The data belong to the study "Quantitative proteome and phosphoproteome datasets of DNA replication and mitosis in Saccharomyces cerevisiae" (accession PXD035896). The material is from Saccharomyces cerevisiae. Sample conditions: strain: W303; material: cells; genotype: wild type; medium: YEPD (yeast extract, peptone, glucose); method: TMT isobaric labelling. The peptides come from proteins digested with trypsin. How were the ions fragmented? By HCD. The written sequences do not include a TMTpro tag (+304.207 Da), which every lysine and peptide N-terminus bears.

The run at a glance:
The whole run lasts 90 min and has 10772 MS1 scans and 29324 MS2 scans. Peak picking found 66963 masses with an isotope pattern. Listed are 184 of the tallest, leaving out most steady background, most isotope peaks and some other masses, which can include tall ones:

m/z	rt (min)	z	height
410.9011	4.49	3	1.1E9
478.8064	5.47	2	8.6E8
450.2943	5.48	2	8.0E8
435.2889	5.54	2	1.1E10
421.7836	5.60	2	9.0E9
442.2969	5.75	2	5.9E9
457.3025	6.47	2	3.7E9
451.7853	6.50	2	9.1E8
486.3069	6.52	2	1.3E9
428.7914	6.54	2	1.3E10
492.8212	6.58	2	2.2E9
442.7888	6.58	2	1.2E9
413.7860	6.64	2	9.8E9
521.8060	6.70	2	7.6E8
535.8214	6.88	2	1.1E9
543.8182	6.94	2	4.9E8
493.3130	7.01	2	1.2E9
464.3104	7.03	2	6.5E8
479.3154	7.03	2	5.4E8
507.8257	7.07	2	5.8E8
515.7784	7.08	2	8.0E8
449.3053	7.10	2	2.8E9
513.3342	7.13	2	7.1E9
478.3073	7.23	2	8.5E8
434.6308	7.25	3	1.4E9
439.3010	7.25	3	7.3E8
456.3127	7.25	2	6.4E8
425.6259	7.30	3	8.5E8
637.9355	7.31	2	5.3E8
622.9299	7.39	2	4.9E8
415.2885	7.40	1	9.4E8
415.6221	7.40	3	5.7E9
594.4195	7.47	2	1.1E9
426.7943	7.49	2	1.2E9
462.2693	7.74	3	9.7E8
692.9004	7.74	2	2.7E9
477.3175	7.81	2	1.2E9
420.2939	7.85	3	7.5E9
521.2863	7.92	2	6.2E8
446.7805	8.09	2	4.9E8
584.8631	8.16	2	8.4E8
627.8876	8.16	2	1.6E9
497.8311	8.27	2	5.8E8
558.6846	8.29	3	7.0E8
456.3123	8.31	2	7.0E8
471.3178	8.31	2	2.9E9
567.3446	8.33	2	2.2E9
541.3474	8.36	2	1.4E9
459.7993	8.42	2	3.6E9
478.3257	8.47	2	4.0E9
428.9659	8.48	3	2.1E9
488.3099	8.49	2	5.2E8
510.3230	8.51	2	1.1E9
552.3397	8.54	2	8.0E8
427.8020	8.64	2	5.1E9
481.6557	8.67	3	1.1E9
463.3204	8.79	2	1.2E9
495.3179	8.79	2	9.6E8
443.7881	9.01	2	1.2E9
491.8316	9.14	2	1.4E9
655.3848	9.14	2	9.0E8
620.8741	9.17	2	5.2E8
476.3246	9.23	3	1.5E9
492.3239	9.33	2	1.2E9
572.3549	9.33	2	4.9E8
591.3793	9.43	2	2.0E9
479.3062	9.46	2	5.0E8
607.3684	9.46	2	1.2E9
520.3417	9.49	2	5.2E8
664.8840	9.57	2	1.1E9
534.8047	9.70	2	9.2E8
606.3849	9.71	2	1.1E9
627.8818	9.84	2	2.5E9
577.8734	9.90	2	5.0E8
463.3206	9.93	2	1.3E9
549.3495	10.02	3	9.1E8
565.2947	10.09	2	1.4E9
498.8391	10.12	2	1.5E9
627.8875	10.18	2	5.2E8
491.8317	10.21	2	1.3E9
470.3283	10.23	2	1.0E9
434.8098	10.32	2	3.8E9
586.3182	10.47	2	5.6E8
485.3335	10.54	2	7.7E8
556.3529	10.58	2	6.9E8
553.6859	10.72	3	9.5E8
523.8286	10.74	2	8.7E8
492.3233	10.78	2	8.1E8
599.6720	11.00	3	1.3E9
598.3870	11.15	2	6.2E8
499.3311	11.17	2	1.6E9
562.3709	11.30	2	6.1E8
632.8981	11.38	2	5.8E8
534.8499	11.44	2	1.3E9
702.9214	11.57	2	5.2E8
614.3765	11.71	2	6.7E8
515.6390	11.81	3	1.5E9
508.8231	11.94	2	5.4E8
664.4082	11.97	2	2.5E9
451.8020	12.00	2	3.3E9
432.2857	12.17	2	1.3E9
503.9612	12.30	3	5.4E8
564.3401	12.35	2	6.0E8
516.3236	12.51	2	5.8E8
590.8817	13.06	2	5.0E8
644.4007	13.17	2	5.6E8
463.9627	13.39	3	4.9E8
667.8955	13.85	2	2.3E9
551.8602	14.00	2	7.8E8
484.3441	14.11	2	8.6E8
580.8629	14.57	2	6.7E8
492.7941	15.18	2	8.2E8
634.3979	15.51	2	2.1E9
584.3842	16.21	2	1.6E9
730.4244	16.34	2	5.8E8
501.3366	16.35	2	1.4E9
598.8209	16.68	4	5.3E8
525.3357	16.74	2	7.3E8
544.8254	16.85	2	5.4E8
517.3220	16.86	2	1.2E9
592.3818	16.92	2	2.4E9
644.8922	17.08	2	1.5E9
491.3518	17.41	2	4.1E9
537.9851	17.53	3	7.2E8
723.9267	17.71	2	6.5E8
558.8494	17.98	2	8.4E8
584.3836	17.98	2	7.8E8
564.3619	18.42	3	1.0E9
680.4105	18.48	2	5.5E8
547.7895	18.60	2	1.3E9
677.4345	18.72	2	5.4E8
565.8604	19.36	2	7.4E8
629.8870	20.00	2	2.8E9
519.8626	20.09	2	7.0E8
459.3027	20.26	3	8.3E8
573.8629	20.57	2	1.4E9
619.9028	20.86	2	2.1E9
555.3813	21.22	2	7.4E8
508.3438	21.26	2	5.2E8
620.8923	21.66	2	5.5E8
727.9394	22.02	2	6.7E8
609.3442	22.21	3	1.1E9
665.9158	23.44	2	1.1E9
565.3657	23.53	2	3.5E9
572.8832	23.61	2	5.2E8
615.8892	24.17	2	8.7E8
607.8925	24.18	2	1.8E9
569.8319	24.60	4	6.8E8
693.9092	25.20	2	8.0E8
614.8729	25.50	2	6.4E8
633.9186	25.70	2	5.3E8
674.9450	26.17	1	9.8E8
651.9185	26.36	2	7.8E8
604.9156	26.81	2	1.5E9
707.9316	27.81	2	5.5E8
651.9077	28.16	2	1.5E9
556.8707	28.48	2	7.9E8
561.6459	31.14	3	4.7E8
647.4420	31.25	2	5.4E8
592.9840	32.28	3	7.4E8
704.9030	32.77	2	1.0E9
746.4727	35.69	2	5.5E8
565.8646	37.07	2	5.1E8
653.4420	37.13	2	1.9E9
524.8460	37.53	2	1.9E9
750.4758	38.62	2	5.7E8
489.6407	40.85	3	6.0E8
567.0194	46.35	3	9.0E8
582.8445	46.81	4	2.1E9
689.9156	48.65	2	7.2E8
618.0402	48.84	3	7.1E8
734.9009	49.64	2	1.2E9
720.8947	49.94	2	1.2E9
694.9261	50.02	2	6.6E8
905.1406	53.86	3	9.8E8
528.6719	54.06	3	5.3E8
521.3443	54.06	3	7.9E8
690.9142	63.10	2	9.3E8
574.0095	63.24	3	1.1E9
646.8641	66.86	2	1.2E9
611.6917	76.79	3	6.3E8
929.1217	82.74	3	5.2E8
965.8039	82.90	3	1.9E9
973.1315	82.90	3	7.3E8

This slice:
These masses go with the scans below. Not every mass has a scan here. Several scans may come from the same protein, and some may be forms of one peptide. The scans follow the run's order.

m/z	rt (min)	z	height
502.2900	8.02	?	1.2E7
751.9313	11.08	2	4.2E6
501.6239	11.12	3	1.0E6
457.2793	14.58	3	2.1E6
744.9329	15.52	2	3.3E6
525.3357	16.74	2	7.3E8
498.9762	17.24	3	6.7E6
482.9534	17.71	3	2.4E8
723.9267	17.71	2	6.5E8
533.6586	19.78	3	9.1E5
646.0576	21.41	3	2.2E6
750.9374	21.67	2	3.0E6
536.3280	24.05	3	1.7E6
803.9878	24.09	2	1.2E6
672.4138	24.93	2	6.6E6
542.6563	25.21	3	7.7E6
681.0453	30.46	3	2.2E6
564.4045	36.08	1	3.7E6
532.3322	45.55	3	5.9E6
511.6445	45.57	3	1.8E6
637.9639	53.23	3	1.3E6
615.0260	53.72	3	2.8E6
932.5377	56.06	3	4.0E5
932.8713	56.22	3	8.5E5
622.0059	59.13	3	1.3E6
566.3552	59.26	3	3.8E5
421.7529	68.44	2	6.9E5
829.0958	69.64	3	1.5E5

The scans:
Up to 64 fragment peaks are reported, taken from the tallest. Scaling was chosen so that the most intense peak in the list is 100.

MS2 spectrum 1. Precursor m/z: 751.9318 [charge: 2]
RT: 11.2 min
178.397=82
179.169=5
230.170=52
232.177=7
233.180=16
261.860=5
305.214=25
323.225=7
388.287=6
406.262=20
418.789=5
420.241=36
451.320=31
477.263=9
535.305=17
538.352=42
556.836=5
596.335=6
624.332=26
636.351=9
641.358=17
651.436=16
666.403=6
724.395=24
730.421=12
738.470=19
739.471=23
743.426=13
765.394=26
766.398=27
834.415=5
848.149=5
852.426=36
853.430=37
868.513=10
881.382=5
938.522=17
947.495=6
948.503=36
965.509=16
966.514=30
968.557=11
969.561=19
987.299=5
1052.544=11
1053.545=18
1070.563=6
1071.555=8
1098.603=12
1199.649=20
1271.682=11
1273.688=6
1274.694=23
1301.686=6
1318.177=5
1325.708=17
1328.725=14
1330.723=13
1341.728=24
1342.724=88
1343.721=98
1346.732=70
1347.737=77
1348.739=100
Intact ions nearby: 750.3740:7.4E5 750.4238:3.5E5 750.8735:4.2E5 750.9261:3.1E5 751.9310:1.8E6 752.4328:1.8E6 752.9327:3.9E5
Best candidate: TETESISK (prob. 99%)
Source protein: Verprolin (VRP1, P37370)
Peak assignments: 538.352 y2, 853.430 b5 M+1, 852.426 b5, 451.320 y1, 765.394 b4, 305.214 whole tag, 406.262 b1, 738.470 y4, 535.305 b2, 965.509 b6, 651.436 y3, 1052.544 b7, 968.557 y6, 636.351 b3, 947.495 b6-H2O, 834.415 b5-H2O

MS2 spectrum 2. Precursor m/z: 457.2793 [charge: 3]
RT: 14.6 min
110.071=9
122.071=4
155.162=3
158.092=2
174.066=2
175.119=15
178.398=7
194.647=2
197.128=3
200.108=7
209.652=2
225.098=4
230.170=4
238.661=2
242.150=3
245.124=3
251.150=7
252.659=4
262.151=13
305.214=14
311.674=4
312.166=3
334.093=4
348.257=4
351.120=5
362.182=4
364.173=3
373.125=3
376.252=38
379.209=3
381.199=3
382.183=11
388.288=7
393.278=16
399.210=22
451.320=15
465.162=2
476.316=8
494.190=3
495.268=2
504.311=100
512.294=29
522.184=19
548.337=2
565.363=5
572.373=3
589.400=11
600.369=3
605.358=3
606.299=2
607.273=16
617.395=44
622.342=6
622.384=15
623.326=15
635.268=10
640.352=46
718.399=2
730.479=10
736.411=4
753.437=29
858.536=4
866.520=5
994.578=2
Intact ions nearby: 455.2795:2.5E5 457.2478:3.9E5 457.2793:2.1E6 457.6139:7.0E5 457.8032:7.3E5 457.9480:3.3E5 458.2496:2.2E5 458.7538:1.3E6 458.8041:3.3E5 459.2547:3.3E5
Best candidate: AQILQIHSR (prob. 99%)
Source protein: 26S proteasome regulatory subunit 6A (RPT5, P33297)
Peak assignments: 504.311 b2, 640.352 y5, 617.395 b3, 376.252 b1, 753.437 y6, 512.294 y4, 399.210 y3, 175.119 y1, 623.326 y5-NH3, 305.214 whole tag, 262.151 y2, 589.400 a3, 382.183 y3-NH3, 730.479 b4, 110.071 H immonium, 476.316 a2, 251.150 int. IH, 200.108 y3^2+, 622.342 y5-H2O, 866.520 y7, 348.257 a1, 311.674 y5-H2O^2+, 736.411 y6-NH3, 225.098 int. HS, 858.536 b5, 600.369 b3-NH3, 242.150 int. QI, 312.166 y5-NH3^2+, 379.209 int. QIH, 245.124 y2-NH3, 381.199 y3-H2O, 994.578 y8, 158.092 y1-NH3, 495.268 y4-NH3

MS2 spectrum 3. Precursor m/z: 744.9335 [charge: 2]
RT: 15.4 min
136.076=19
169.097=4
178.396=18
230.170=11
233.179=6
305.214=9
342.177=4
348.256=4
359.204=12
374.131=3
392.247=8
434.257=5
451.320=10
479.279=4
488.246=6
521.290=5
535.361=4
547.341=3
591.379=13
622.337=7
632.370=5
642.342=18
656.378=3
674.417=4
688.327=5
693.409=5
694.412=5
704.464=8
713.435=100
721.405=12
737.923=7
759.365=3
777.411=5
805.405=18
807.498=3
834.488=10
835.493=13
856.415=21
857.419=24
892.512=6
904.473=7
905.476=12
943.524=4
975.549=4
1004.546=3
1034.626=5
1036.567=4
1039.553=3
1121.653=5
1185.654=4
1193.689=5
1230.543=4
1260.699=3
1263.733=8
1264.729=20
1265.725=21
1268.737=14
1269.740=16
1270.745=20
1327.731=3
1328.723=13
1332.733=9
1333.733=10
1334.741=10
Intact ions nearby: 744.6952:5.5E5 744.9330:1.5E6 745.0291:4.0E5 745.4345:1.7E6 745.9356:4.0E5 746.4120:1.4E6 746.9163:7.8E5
Best candidate: SETVLGM(+15.99)K (prob. 90%)
Source protein: Verprolin (VRP1, P37370)
Peak assignments: 591.379 y3-CH4SO, 721.405 b4, 451.320 y1, 834.488 b5, 305.214 whole tag, 704.464 y4-CH4SO, 392.247 b1, 622.337 b3, 521.290 b2, 693.409 a4

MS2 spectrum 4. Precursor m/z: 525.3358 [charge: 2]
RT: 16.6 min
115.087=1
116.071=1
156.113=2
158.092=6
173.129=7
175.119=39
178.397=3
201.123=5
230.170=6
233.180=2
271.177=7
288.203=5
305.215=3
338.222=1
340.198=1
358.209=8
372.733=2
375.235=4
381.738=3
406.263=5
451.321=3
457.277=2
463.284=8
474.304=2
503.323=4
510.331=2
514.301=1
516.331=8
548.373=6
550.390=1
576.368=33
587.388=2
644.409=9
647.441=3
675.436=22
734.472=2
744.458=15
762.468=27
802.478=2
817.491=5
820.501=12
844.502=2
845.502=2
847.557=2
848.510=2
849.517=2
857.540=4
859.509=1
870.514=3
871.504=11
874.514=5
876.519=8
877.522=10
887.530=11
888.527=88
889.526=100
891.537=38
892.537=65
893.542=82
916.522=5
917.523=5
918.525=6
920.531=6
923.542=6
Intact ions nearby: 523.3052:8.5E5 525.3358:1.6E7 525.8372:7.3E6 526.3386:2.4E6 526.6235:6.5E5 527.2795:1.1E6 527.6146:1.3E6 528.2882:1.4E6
Best candidate: TGLVSIR (prob. 99%)
Source protein: Small ribosomal subunit protein uS17A (RPS11A, P0CX47)
Peak assignments: 175.119 y1, 576.368 b3, 762.468 b5, 675.436 b4, 744.458 b5-H2O, 644.409 y6, 516.331 precursor-H2O^2+, 463.284 b2, 358.209 y3-NH3, 271.177 y2-NH3, 158.092 y1-NH3, 548.373 a3, 288.203 y2, 406.263 b1, 375.235 y3, 857.540 b6-H2O, 647.441 a4, 305.215 whole tag, 457.277 y4-NH3, 474.304 y4, 734.472 a5, 587.388 y5

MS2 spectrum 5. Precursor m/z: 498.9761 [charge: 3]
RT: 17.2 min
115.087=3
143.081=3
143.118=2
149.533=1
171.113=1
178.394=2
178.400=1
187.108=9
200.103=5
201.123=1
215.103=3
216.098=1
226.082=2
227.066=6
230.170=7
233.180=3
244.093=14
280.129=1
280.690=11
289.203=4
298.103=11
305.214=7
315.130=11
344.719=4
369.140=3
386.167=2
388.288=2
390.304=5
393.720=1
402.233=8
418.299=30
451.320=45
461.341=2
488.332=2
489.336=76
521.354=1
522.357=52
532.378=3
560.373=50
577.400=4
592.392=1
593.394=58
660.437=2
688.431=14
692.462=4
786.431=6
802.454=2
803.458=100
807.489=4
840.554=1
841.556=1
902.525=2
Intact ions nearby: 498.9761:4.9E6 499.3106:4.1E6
Best candidate: LAAQDVAAK (prob. 99%)
Source protein: Small ribosomal subunit protein uS11A (RPS14A, P06367) (or a close relative)
Peak assignments: 803.458 b5, 489.336 b2, 593.394 y3, 522.357 y2, 560.373 b3, 451.320 y1, 418.299 b1, 688.431 b4, 244.093 int. QD, 315.130 int. AQD, 187.108 int. DV-CO, 305.214 whole tag, 786.431 b5-NH3, 390.304 a1, 200.103 int. AQ, 692.462 y4, 807.489 y5, 532.378 a3, 215.103 int. DV, 143.081 int. AA, 115.087 int. AA-CO, 386.167 int. AAQD, 902.525 b6, 461.341 a2, 143.118 int. VA-CO, 660.437 a4, 171.113 int. VA, 216.098 int. QD-CO

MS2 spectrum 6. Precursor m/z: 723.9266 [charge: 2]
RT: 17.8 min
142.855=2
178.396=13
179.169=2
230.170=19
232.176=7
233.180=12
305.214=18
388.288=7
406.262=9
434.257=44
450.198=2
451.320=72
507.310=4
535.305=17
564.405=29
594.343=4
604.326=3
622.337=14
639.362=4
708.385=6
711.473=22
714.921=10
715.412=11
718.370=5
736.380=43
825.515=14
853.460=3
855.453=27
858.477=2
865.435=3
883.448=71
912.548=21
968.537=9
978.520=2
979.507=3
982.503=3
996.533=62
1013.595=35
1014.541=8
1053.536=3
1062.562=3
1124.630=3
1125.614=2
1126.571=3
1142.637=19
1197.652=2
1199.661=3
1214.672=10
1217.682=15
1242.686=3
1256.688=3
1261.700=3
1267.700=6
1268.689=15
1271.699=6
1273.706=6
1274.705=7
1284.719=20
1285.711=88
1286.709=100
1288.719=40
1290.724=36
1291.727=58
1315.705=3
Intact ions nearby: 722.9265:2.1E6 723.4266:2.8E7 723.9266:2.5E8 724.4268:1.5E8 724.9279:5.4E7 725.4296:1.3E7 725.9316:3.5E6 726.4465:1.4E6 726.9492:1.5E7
Best candidate: ETSNFIK (prob. 99%)
Source protein: Elongation factor 1-alpha (TEF1, P02994)
Peak assignments: 451.320 y1, 883.448 b5, 996.533 b6, 434.257 b1, 736.380 b4, 1013.595 y6, 564.405 y2, 855.453 a5, 711.473 y3, 912.548 y5, 305.214 whole tag, 535.305 b2, 825.515 y4, 622.337 b3, 715.412 precursor-NH3^2+, 714.921 precursor-H2O^2+, 968.537 a6, 406.262 a1, 708.385 a4, 718.370 b4-H2O, 594.343 a3, 979.507 b6-NH3, 865.435 b5-H2O, 604.326 b3-H2O, 450.198 int. TSNF, 978.520 b6-H2O

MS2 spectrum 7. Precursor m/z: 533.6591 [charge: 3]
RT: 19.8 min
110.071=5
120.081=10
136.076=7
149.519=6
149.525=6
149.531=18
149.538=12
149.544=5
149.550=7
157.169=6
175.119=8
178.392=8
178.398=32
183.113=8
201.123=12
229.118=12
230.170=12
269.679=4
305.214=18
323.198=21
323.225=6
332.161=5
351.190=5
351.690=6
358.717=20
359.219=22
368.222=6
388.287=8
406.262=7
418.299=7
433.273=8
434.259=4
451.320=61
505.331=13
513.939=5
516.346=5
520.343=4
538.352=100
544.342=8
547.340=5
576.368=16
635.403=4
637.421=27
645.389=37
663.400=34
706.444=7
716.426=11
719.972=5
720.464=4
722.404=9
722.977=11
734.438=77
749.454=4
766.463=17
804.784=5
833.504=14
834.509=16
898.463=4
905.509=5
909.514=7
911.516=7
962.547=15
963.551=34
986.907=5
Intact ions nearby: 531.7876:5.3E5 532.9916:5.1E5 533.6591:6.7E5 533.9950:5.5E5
Best candidate: TVASAVEVSK (prob. 99%)
Source protein: Probable DNA-binding protein SNT1 (SNT1, P25357)
Peak assignments: 538.352 y2, 734.438 b5, 451.320 y1, 645.389 b4-H2O, 663.400 b4, 637.421 y3, 305.214 whole tag, 766.463 y4, 576.368 b3, 962.547 b7, 833.504 b6, 505.331 b2, 229.118 int. VE, 201.123 int. VE-CO, 716.426 b5-H2O, 433.273 y5^2+, 706.444 a5, 406.262 b1, 635.403 a4, 520.343 y2-H2O, 269.679 y2^2+

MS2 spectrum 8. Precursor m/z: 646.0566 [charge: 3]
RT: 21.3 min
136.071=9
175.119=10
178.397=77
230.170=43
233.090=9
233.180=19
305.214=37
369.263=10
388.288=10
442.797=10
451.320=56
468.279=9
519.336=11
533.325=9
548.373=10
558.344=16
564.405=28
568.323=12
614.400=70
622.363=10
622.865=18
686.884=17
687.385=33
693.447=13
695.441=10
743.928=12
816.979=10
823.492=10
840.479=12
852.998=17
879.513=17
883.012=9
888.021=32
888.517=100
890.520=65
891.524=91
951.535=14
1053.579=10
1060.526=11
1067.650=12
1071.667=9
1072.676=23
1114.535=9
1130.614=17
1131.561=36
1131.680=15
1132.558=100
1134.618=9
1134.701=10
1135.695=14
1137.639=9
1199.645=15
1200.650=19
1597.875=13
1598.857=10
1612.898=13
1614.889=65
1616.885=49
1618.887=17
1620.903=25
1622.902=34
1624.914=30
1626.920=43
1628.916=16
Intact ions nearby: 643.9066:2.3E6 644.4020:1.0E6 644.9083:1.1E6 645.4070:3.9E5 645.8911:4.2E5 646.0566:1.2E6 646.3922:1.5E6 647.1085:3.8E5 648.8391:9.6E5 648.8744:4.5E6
Best candidate: KFTEEELK (prob. 90%)
Source protein: Protein PBDC1 homolog (YPL225W, Q08971)
Peak assignments: 451.320 y1, 305.214 whole tag, 564.405 y2, 1200.650 y7 M+1, 686.884 b6^2+, 1199.645 y7, 951.535 y5, 693.447 y3, 622.363 b5^2+, 442.797 b2^2+, 369.263 b1^2+

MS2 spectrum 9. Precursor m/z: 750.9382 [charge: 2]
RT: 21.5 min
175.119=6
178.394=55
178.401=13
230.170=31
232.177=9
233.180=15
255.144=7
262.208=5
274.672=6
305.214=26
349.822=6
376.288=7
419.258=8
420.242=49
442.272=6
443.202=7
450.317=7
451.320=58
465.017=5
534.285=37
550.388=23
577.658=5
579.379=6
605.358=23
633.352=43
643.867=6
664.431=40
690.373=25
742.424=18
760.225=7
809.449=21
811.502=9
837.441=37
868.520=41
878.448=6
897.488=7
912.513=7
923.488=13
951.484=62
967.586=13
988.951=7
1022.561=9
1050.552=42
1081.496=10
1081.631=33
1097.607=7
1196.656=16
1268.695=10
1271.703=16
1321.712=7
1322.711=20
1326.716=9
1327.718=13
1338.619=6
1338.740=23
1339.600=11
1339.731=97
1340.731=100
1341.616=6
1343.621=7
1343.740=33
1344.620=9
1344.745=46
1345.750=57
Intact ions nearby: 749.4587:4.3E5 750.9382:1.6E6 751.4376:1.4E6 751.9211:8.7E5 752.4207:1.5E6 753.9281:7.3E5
Best candidate: DNVGFNVK (prob. 99%)
Source protein: Elongation factor 1-alpha (TEF1, P02994)
Peak assignments: 951.484 b6, 451.320 y1, 420.242 b1, 633.352 b3, 1050.552 b7, 868.520 y5, 664.431 y3, 837.441 b5, 534.285 b2, 1081.631 y7, 305.214 whole tag, 690.373 b4, 550.388 y2, 605.358 a3, 809.449 a5, 742.424 precursor-NH3^2+, 923.488 a6, 967.586 y6, 811.502 y4, 1022.561 a7

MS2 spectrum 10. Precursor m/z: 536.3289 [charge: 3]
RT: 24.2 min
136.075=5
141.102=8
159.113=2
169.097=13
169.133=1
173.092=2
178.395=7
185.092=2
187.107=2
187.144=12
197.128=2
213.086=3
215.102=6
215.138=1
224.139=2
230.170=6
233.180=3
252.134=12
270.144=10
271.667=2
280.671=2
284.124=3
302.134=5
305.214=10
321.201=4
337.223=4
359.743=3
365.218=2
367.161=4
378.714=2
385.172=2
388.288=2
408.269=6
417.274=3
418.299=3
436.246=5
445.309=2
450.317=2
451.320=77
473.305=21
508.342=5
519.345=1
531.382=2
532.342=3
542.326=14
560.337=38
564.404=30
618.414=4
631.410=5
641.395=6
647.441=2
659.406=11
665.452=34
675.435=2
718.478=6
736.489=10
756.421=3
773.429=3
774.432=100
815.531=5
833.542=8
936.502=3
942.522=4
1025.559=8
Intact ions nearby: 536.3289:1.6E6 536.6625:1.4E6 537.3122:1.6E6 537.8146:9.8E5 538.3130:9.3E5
Best candidate: PASVDPATIK (prob. 99%)
Source protein: Transcription initiation factor IIE subunit beta (TFA2, P36145)
Peak assignments: 774.432 b5, 451.320 y1, 560.337 b3, 665.452 y3, 564.404 y2, 473.305 b2, 542.326 b3-H2O, 169.097 int. PA, 252.134 int. PAT-H2O, 187.144 int. TI-CO, 659.406 b4, 305.214 whole tag, 270.144 int. PAT, 736.489 y4, 141.102 int. PA-CO, 1025.559 b8-H2O, 833.542 y5, 215.102 int. VD, 408.269 y5-H2O^2+, 718.478 y4-H2O, 641.395 b4-H2O, 815.531 y5-H2O, 302.134 int. SVD, 631.410 a4, 942.522 b7, 284.124 int. DPA, 213.086 int. DP, 417.274 y5^2+, 756.421 b5-H2O, 532.342 a3, 359.743 y4-H2O^2+, 185.092 int. DP-CO, 187.107 int. SV, 445.309 a2, 159.113 int. SV-CO, 385.172 int. DPAT, 197.128 int. TI-H2O, 173.092 int. AT, 647.441 y3-H2O, 215.138 int. TI

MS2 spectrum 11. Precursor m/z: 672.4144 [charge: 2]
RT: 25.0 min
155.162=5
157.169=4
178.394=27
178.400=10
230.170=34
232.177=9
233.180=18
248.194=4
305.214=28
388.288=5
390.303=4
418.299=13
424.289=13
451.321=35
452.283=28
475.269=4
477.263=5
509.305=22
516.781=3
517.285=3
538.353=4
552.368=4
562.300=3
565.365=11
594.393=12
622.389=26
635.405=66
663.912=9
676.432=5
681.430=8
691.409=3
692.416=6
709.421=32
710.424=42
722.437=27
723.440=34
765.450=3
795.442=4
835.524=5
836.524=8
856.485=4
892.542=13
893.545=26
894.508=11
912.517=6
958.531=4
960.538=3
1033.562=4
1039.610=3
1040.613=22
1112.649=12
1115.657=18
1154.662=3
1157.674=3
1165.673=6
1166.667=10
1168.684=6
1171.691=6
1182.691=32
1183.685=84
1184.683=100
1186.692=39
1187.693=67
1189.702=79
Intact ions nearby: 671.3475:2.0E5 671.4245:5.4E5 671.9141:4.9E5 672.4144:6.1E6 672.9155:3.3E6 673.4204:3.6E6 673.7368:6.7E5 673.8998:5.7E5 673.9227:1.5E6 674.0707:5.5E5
Best candidate: FGLSPSK (prob. 99%)
Source protein: Cell division control protein 48 (CDC48, P25694)
Peak assignments: 635.405 y3, 451.321 y1, 709.421 b4, 452.283 b1, 305.214 whole tag, 722.437 y4, 622.389 b3, 509.305 b2, 424.289 a1, 892.542 y6, 594.393 a3, 681.430 a4, 835.524 y5, 538.353 y2, 691.409 b4-H2O

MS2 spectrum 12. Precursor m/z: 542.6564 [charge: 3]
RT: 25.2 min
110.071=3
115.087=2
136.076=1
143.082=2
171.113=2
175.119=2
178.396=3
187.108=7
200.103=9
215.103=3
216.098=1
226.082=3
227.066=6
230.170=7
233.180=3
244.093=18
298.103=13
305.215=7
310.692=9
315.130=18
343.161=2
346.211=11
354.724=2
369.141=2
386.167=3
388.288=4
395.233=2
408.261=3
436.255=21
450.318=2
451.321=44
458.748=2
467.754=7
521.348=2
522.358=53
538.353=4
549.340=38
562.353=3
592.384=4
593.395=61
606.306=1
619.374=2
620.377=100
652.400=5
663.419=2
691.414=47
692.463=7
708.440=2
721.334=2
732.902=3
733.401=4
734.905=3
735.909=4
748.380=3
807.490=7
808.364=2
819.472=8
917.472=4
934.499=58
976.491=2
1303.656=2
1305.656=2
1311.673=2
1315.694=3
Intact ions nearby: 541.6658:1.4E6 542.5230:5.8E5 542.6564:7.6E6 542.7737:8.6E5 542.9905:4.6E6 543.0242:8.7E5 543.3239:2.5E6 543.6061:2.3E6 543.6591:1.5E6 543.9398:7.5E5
Relative to scan 5, this peptide measures about 131.04 Da heavier. The peaks in common include scan 5's y1, y2, y3, y4 and y5. Shifted by that mass: scan 5's b1 to 549.340 (b2 here), b2 to 620.377 (b3 here), b3 to 691.414 (b4 here), b4 to 819.472 (b5 here), b5 to 934.499 (b6 here).
Best candidate: MLAAQDVAAK (prob. 99%)
Source protein: Small ribosomal subunit protein uS11A (RPS14A, P06367) (or a close relative)
Peak assignments: 620.377 b3, 593.395 y3, 934.499 b6, 522.358 y2, 691.414 b4, 451.321 y1, 549.340 b2, 436.255 b1, 315.130 int. AQD, 244.093 int. QD, 200.103 int. AQ, 819.472 b5, 692.463 y4, 305.215 whole tag, 187.108 int. DV-CO, 807.490 y5, 592.384 a3, 917.472 b6-NH3, 386.167 int. AAQD, 408.261 a1, 215.103 int. DV, 143.082 int. AA, 663.419 a4, 521.348 a2, 115.087 int. AA-CO, 171.113 int. VA, 343.161 int. QDV, 216.098 int. QD-CO

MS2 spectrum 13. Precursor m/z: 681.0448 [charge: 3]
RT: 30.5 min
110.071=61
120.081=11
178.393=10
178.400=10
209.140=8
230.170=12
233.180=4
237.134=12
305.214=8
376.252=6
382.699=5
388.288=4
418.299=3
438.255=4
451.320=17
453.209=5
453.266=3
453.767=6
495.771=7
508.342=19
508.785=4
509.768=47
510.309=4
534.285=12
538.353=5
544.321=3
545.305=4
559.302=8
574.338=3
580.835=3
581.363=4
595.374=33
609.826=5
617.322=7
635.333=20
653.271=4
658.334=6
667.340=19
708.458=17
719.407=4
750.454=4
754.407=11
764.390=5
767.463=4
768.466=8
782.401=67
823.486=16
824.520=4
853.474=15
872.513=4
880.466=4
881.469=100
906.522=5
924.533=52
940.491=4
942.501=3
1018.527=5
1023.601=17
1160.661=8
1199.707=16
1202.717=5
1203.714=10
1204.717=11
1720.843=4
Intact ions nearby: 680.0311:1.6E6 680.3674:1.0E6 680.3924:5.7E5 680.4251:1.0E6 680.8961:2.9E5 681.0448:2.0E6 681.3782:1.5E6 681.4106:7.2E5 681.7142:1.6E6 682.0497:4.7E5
Best candidate: NDTFVHVTDLSGK (prob. 99%)
Source protein: Small ribosomal subunit protein uS11A (RPS14A, P06367) (or a close relative)
Peak assignments: 881.469 b5, 782.401 b4, 110.071 H immonium, 924.533 y6, 509.768 b6^2+, 595.374 y3, 635.333 b3, 508.342 y2, 667.340 b9^2+, 451.320 y1, 1023.601 y7, 708.458 y4, 823.486 y5, 853.474 a5, 237.134 int. VH, 534.285 b2, 754.407 a4, 120.081 F immonium, 305.214 whole tag, 559.302 b7^2+, 209.140 int. VH-CO, 1160.661 y8, 617.322 b3-H2O, 658.334 b9-H2O^2+, 453.767 y6-H2O^2+, 609.826 b8^2+, 764.390 b4-H2O, 1018.527 b6, 453.209 int. HVTD, 906.522 y6-H2O, 580.835 y8^2+

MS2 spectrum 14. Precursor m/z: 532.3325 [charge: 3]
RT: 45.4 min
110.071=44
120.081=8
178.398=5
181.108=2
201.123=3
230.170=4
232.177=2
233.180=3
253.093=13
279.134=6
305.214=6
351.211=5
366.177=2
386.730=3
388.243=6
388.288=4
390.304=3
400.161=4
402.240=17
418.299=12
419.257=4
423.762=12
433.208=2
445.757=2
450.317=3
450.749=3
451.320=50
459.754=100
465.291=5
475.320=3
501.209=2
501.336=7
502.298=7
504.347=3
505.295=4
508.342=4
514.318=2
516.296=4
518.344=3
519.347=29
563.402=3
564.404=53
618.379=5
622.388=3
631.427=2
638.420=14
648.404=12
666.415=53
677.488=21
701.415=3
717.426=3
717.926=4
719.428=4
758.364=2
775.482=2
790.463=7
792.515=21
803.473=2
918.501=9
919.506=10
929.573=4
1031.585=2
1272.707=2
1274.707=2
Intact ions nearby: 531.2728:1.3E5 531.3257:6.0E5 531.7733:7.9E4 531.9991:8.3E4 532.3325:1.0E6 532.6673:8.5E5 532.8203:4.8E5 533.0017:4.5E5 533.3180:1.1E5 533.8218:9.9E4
Best candidate: LTFHDILK (prob. 99%)
Source protein: Hsp70/Hsp90 co-chaperone CNS1 (CNS1, P33313)
Peak assignments: 459.754 b5^2+, 666.415 b3, 564.404 y2, 451.320 y1, 110.071 H immonium, 519.347 b2, 792.515 y4, 677.488 y3, 402.240 b4^2+, 638.420 a3, 253.093 int. HD, 648.404 b3-H2O, 418.299 b1, 918.501 b5, 120.081 F immonium, 501.336 b2-H2O, 305.214 whole tag, 465.291 y5^2+, 929.573 y5, 516.296 b6^2+, 400.161 int. FHD, 390.304 a1, 450.749 b5-H2O^2+, 1031.585 b6, 501.209 int. TFHD, 803.473 b4, 366.177 int. HDI, 775.482 y4-NH3
Apparently also in the isolation window: EAITAELLK [z=3] - 505.295 b2, 618.379 b3, 719.428 b4, 790.463 b5, 919.506 b6

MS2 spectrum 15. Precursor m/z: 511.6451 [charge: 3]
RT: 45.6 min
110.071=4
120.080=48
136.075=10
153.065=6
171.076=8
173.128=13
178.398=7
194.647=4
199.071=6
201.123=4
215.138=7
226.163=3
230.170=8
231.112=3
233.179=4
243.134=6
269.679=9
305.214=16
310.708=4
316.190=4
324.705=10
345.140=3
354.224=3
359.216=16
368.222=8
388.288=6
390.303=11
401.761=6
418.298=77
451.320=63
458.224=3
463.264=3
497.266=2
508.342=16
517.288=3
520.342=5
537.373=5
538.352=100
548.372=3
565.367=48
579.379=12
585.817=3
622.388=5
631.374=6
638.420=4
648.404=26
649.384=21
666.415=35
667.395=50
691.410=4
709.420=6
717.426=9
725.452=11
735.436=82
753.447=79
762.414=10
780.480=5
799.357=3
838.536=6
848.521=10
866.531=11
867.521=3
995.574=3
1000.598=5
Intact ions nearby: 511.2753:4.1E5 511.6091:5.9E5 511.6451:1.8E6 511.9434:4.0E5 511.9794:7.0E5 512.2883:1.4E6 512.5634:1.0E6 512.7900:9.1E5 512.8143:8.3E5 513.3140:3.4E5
Best candidate: LFTSLESK (prob. 99%)
Source protein: Deadenylation-dependent mRNA-decapping factor PAT1 (PAT1, P25644)
Peak assignments: 538.352 y2, 735.436 b4-H2O, 753.447 b4, 418.298 b1, 451.320 y1, 667.395 y3, 565.367 b2, 120.080 F immonium, 666.415 b3, 648.404 b3-H2O, 649.384 y3-H2O, 305.214 whole tag, 173.128 int. SL-CO, 725.452 a4, 866.531 b5, 390.303 a1, 848.521 b5-H2O, 269.679 y2^2+, 215.138 int. LE-CO, 838.536 a5, 243.134 int. LE, 780.480 y4, 537.373 a2, 520.342 y2-H2O, 201.123 int. SL, 638.420 a3, 226.163 y1^2+, 995.574 b6

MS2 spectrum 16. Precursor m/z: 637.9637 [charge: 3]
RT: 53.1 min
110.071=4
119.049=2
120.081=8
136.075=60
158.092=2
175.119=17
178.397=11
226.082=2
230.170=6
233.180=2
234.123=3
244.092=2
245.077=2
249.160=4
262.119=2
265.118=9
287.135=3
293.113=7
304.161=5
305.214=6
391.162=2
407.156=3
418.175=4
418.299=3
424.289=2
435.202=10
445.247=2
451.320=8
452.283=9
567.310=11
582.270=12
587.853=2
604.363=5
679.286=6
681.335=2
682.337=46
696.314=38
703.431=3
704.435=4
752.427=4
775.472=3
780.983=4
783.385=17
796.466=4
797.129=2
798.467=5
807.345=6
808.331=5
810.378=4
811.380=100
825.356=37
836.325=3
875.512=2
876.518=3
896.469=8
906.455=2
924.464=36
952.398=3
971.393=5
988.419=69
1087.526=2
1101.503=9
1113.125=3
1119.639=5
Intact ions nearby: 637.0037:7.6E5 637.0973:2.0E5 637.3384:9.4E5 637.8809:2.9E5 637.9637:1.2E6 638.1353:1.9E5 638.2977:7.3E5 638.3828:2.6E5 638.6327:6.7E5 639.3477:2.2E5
Best candidate: FDDEIYENFMER (prob. 99%)
Source protein: Protein PBDC1 homolog (YPL225W, Q08971)
Peak assignments: 811.380 b4, 988.419 y7, 136.075 Y immonium, 682.337 b3, 696.314 y5, 825.356 y6, 924.464 b5, 175.119 y1, 783.385 a4, 582.270 y4, 567.310 b2, 435.202 y3, 452.283 b1, 1101.503 y8, 265.118 int. YE-CO, 896.469 a5, 120.081 F immonium, 293.113 int. YE, 679.286 y5-NH3, 305.214 whole tag, 807.345 y6-H2O, 971.393 y7-NH3, 304.161 y2, 808.331 y6-NH3, 418.175 y3-NH3, 234.123 int. NF-CO, 407.156 int. YEN, 287.135 y2-NH3, 906.455 b5-H2O, 158.092 y1-NH3, 262.119 int. NF, 226.082 int. EN-H2O, 424.289 a1, 1087.526 b6, 391.162 int. ENF, 244.092 int. EN, 245.077 int. DE

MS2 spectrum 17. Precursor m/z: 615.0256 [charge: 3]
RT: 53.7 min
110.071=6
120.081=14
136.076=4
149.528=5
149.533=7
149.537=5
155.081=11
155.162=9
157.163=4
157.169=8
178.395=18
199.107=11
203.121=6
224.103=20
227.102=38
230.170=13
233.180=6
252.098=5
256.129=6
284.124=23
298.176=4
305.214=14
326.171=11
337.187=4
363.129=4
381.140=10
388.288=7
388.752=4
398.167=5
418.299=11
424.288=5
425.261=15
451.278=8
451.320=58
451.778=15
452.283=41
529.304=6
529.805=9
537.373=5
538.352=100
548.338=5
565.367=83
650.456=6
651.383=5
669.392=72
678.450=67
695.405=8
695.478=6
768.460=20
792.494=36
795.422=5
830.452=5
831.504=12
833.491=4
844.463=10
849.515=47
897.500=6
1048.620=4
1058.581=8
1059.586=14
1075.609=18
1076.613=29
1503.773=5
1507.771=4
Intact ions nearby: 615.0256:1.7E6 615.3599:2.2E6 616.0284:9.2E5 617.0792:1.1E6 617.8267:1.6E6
Best candidate: FLINGPEVMSK (prob. 99%)
Source protein: Cell division control protein 48 (CDC48, P25694)
Peak assignments: 538.352 y2, 565.367 b2, 669.392 y3, 678.450 b3, 451.320 y1, 849.515 b5, 452.283 b1, 227.102 int. PE, 792.494 b4, 284.124 int. GPE, 768.460 y4, 1075.609 b7, 120.081 F immonium, 305.214 whole tag, 831.504 b5-H2O, 199.107 int. PE-CO, 326.171 int. PEV, 155.081 int. GP, 1058.581 b7-NH3, 897.500 y5, 650.456 a3, 537.373 a2, 424.288 a1, 398.167 int. NGPE, 651.383 y3-H2O

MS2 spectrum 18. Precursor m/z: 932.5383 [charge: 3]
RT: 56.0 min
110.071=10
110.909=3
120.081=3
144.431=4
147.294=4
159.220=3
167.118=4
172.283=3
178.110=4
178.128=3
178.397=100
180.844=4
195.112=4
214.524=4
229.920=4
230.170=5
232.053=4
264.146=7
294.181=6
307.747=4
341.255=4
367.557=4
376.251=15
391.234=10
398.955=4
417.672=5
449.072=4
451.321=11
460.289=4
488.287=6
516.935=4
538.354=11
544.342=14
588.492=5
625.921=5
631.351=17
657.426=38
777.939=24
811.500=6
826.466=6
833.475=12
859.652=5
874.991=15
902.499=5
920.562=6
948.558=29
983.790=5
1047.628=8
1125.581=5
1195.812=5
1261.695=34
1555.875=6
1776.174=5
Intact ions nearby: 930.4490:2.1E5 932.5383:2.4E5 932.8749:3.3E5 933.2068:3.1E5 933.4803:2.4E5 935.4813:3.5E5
Best candidate: APALPGHVPPPPVPPVLSDDSK (prob. 99%)
Source protein: Verprolin (VRP1, P37370)
Peak assignments: 657.426 b4, 1261.695 y9, 948.558 b7, 777.939 y12^2+, 631.351 y9^2+, 874.991 y14^2+, 376.251 b1, 544.342 b3, 538.354 y2, 451.321 y1, 110.071 H immonium, 391.234 int. VPPP, 1047.628 b8, 811.500 b6, 488.287 int. PPPPV, 826.466 y13^2+, 294.181 int. VPP, 920.562 a7, 195.112 int. PP, 167.118 int. PP-CO

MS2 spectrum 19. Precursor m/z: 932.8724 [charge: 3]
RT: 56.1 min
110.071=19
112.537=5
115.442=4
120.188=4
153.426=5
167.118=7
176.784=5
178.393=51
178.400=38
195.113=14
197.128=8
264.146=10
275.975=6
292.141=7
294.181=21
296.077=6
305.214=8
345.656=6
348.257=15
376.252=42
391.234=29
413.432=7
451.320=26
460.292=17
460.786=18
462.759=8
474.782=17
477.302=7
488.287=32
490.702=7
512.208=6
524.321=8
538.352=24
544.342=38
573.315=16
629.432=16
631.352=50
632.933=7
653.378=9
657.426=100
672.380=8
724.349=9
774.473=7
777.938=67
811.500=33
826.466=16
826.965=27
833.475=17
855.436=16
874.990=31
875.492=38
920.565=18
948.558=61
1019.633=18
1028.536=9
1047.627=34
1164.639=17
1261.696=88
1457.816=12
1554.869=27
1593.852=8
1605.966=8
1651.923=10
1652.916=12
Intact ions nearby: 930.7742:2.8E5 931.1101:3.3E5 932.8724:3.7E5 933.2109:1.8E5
Best candidate: APALPGHVPPPPVPPVLSDDSK picked at isotope +1 (prob. 99%)
Source protein: Verprolin (VRP1, P37370)
Peak assignments: 657.426 b4, 1261.696 y9, 777.938 y12^2+, 948.558 b7, 631.352 y9^2+, 376.252 b1, 875.492 y14^2+ M+1, 544.342 b3, 1047.627 b8, 811.500 b6, 488.287 int. PPPPV, 874.990 y14^2+, 391.234 int. VPPP, 826.965 y13^2+ M+1, 1554.869 y12, 451.320 y1, 538.352 y2, 294.181 int. VPP, 110.071 H immonium, 920.565 a7, 1019.633 a8, 474.782 b7^2+, 1164.639 y8, 826.466 y13^2+, 629.432 a4, 573.315 int. PALPGH, 855.436 y5, 348.257 a1, 195.113 int. PP, 1457.816 y11, 1652.916 y13 M+1, 1651.923 y13, 653.378 y3, 305.214 whole tag, 197.128 int. VP, 524.321 b8^2+, 292.141 int. PGH, 167.118 int. PP-CO

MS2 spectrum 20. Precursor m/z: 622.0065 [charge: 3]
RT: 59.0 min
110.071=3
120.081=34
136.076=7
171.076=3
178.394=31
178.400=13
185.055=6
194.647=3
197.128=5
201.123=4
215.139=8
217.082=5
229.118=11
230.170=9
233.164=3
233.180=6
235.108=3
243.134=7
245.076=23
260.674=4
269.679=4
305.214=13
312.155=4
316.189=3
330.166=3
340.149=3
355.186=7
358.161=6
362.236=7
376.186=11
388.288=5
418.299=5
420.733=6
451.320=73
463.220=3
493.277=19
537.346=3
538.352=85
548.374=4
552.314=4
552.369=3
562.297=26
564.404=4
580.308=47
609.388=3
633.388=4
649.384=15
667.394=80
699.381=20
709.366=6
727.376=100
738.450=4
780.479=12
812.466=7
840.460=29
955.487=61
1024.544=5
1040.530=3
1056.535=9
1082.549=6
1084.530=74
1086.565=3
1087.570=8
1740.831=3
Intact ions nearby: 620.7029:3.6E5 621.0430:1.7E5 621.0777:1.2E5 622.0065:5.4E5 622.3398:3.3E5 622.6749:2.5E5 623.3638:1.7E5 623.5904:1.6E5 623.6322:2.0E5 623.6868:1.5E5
Best candidate: GMSFLDEIESK (prob. 99%)
Source protein: Verprolin (VRP1, P37370)
Peak assignments: 727.376 b4, 538.352 y2, 667.394 y3, 1084.530 b7, 451.320 y1, 955.487 b6, 580.308 b3, 120.081 F immonium, 840.460 b5, 562.297 b3-H2O, 245.076 int. DE, 699.381 a4, 493.277 b2, 649.384 y3-H2O, 305.214 whole tag, 780.479 y4, 229.118 int. LD, 376.186 int. FLD, 1056.535 a7, 215.139 int. EI-CO, 362.236 b1, 243.134 int. EI, 812.466 a5, 709.366 b4-H2O, 358.161 int. LDE, 1024.544 y6, 217.082 int. ES, 312.155 int. IES-H2O, 269.679 y2^2+, 201.123 int. LD-CO, 552.314 a3, 260.674 y2-H2O^2+, 235.108 int. SF, 340.149 int. LDE-H2O, 463.220 int. SFLD, 330.166 int. IES

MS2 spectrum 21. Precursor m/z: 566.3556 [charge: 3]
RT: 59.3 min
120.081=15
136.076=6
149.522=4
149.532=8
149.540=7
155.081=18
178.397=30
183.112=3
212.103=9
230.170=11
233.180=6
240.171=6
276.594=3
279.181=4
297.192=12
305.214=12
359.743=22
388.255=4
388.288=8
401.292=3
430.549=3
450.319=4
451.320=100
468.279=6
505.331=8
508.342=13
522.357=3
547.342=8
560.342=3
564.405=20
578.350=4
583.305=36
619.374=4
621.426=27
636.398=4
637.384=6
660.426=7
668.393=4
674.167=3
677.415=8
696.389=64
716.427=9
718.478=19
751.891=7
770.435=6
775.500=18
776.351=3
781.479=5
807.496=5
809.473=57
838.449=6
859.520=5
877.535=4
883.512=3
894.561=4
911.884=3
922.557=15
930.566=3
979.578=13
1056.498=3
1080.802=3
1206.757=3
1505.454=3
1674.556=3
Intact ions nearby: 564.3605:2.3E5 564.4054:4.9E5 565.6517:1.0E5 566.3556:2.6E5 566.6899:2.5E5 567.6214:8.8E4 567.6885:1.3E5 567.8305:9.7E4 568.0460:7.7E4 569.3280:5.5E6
Best candidate: YDLLLGPGIK (prob. 99%)
Source protein: Uncharacterized transporter ESBP6 (ESBP6, P53918)
Peak assignments: 451.320 y1, 696.389 b3, 809.473 b4, 583.305 b2, 621.426 y3, 359.743 y4^2+, 564.405 y2, 718.478 y4, 155.081 int. GP, 775.500 y5, 922.557 b5, 979.578 b6, 305.214 whole tag, 212.103 int. GPG, 468.279 b1, 136.076 Y immonium, 781.479 a4, 388.255 y5^2+, 668.393 a3, 894.561 a5

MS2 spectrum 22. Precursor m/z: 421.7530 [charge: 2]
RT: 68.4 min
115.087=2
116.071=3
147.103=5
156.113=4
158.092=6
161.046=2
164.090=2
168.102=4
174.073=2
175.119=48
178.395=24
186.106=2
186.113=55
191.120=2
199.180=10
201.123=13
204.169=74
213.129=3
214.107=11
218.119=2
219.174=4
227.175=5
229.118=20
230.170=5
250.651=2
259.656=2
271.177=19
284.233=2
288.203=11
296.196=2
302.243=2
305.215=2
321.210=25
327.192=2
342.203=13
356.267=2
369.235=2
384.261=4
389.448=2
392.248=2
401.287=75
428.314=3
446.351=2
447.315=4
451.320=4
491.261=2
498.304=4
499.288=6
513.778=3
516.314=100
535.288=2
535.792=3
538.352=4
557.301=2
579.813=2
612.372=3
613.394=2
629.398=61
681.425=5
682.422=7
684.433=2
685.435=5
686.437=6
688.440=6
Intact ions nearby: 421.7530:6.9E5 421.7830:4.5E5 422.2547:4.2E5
Best candidate: no peptide assigned

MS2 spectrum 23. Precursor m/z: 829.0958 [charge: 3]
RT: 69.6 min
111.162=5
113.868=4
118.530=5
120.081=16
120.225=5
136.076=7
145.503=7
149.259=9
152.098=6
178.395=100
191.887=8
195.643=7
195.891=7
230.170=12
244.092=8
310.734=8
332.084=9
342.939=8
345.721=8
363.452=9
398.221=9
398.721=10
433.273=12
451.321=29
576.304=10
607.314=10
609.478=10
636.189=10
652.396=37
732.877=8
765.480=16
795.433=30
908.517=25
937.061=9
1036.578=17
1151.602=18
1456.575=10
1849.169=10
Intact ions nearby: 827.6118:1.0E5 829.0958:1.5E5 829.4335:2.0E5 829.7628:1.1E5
Best candidate: QTNFLQDMM(+15.99)SGFLGGSK (prob. 50%) / QTNFLQDM(+15.99)MSGFLGGSK (prob. 50%)
Too few site-determining ions to place the modification firmly.
Source protein: Golgi to ER traffic protein 4 (GET4, Q12125)
Peak assignments under the best match: 652.396 y4, 795.433 b4, 451.321 y1, 908.517 b5, 1151.602 b7, 1036.578 b6, 765.480 y5, 120.081 F immonium, 433.273 b1

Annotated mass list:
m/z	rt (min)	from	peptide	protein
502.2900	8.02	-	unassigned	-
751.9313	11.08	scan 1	TETESISK	VRP1
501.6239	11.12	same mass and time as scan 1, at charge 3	TETESISK	VRP1
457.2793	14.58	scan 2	AQILQIHSR	RPT5
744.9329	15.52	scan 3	SETVLGM(+15.99)K	VRP1
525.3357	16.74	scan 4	TGLVSIR	RPS11A
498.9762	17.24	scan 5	LAAQDVAAK	RPS14A (or a close relative)
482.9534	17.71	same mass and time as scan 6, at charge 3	ETSNFIK	TEF1
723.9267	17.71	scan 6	ETSNFIK	TEF1
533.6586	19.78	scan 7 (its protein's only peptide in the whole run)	TVASAVEVSK	SNT1 (rests on one peptide)
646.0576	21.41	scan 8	KFTEEELK	YPL225W
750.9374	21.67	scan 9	DNVGFNVK	TEF1
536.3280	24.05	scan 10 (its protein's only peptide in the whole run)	PASVDPATIK	TFA2 (rests on one peptide)
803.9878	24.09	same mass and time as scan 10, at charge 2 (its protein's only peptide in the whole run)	PASVDPATIK	TFA2 (rests on one peptide)
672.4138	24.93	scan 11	FGLSPSK	CDC48
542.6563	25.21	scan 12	MLAAQDVAAK	RPS14A (or a close relative)
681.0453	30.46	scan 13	NDTFVHVTDLSGK	RPS14A (or a close relative)
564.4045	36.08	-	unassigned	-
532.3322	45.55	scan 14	LTFHDILK	CNS1
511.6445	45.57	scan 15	LFTSLESK	PAT1
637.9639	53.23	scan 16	FDDEIYENFMER	YPL225W
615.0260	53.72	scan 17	FLINGPEVMSK	CDC48
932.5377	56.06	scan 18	APALPGHVPPPPVPPVLSDDSK	VRP1
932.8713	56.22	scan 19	APALPGHVPPPPVPPVLSDDSK picked at isotope +1	VRP1
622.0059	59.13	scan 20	GMSFLDEIESK	VRP1
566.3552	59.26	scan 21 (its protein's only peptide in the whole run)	YDLLLGPGIK	ESBP6 (rests on one peptide)
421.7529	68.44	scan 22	unassigned	-
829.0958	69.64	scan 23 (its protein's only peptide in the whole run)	QTNFLQDMM(+15.99)SGFLGGSK (site uncertain)	GET4 (rests on one peptide)

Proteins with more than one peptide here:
- Scans 1, 3, 18, 19 and 20: 4 peptides of Verprolin (VRP1, P37370). These scans cover residues 535-545, 596-603, 607-628 and 691-698 of its 817 residues.
- Scans 5, 12 and 13: 3 peptides of Small ribosomal subunit protein uS11A (RPS14A, P06367). These scans cover residues 24-36 and 61-70 of its 137 residues. Each could also come from a close relative.
- Scans 6 and 9: 2 peptides of Elongation factor 1-alpha (TEF1, P02994). These scans cover residues 171-177 and 304-311 of its 458 residues.
- Scans 8 and 16: 2 peptides of Protein PBDC1 homolog (YPL225W, Q08971). These scans cover residues 47-58 and 70-77 of its 146 residues.
- Scans 11 and 17: 2 peptides of Cell division control protein 48 (CDC48, P25694). These scans cover residues 277-287 and 516-522 of its 835 residues.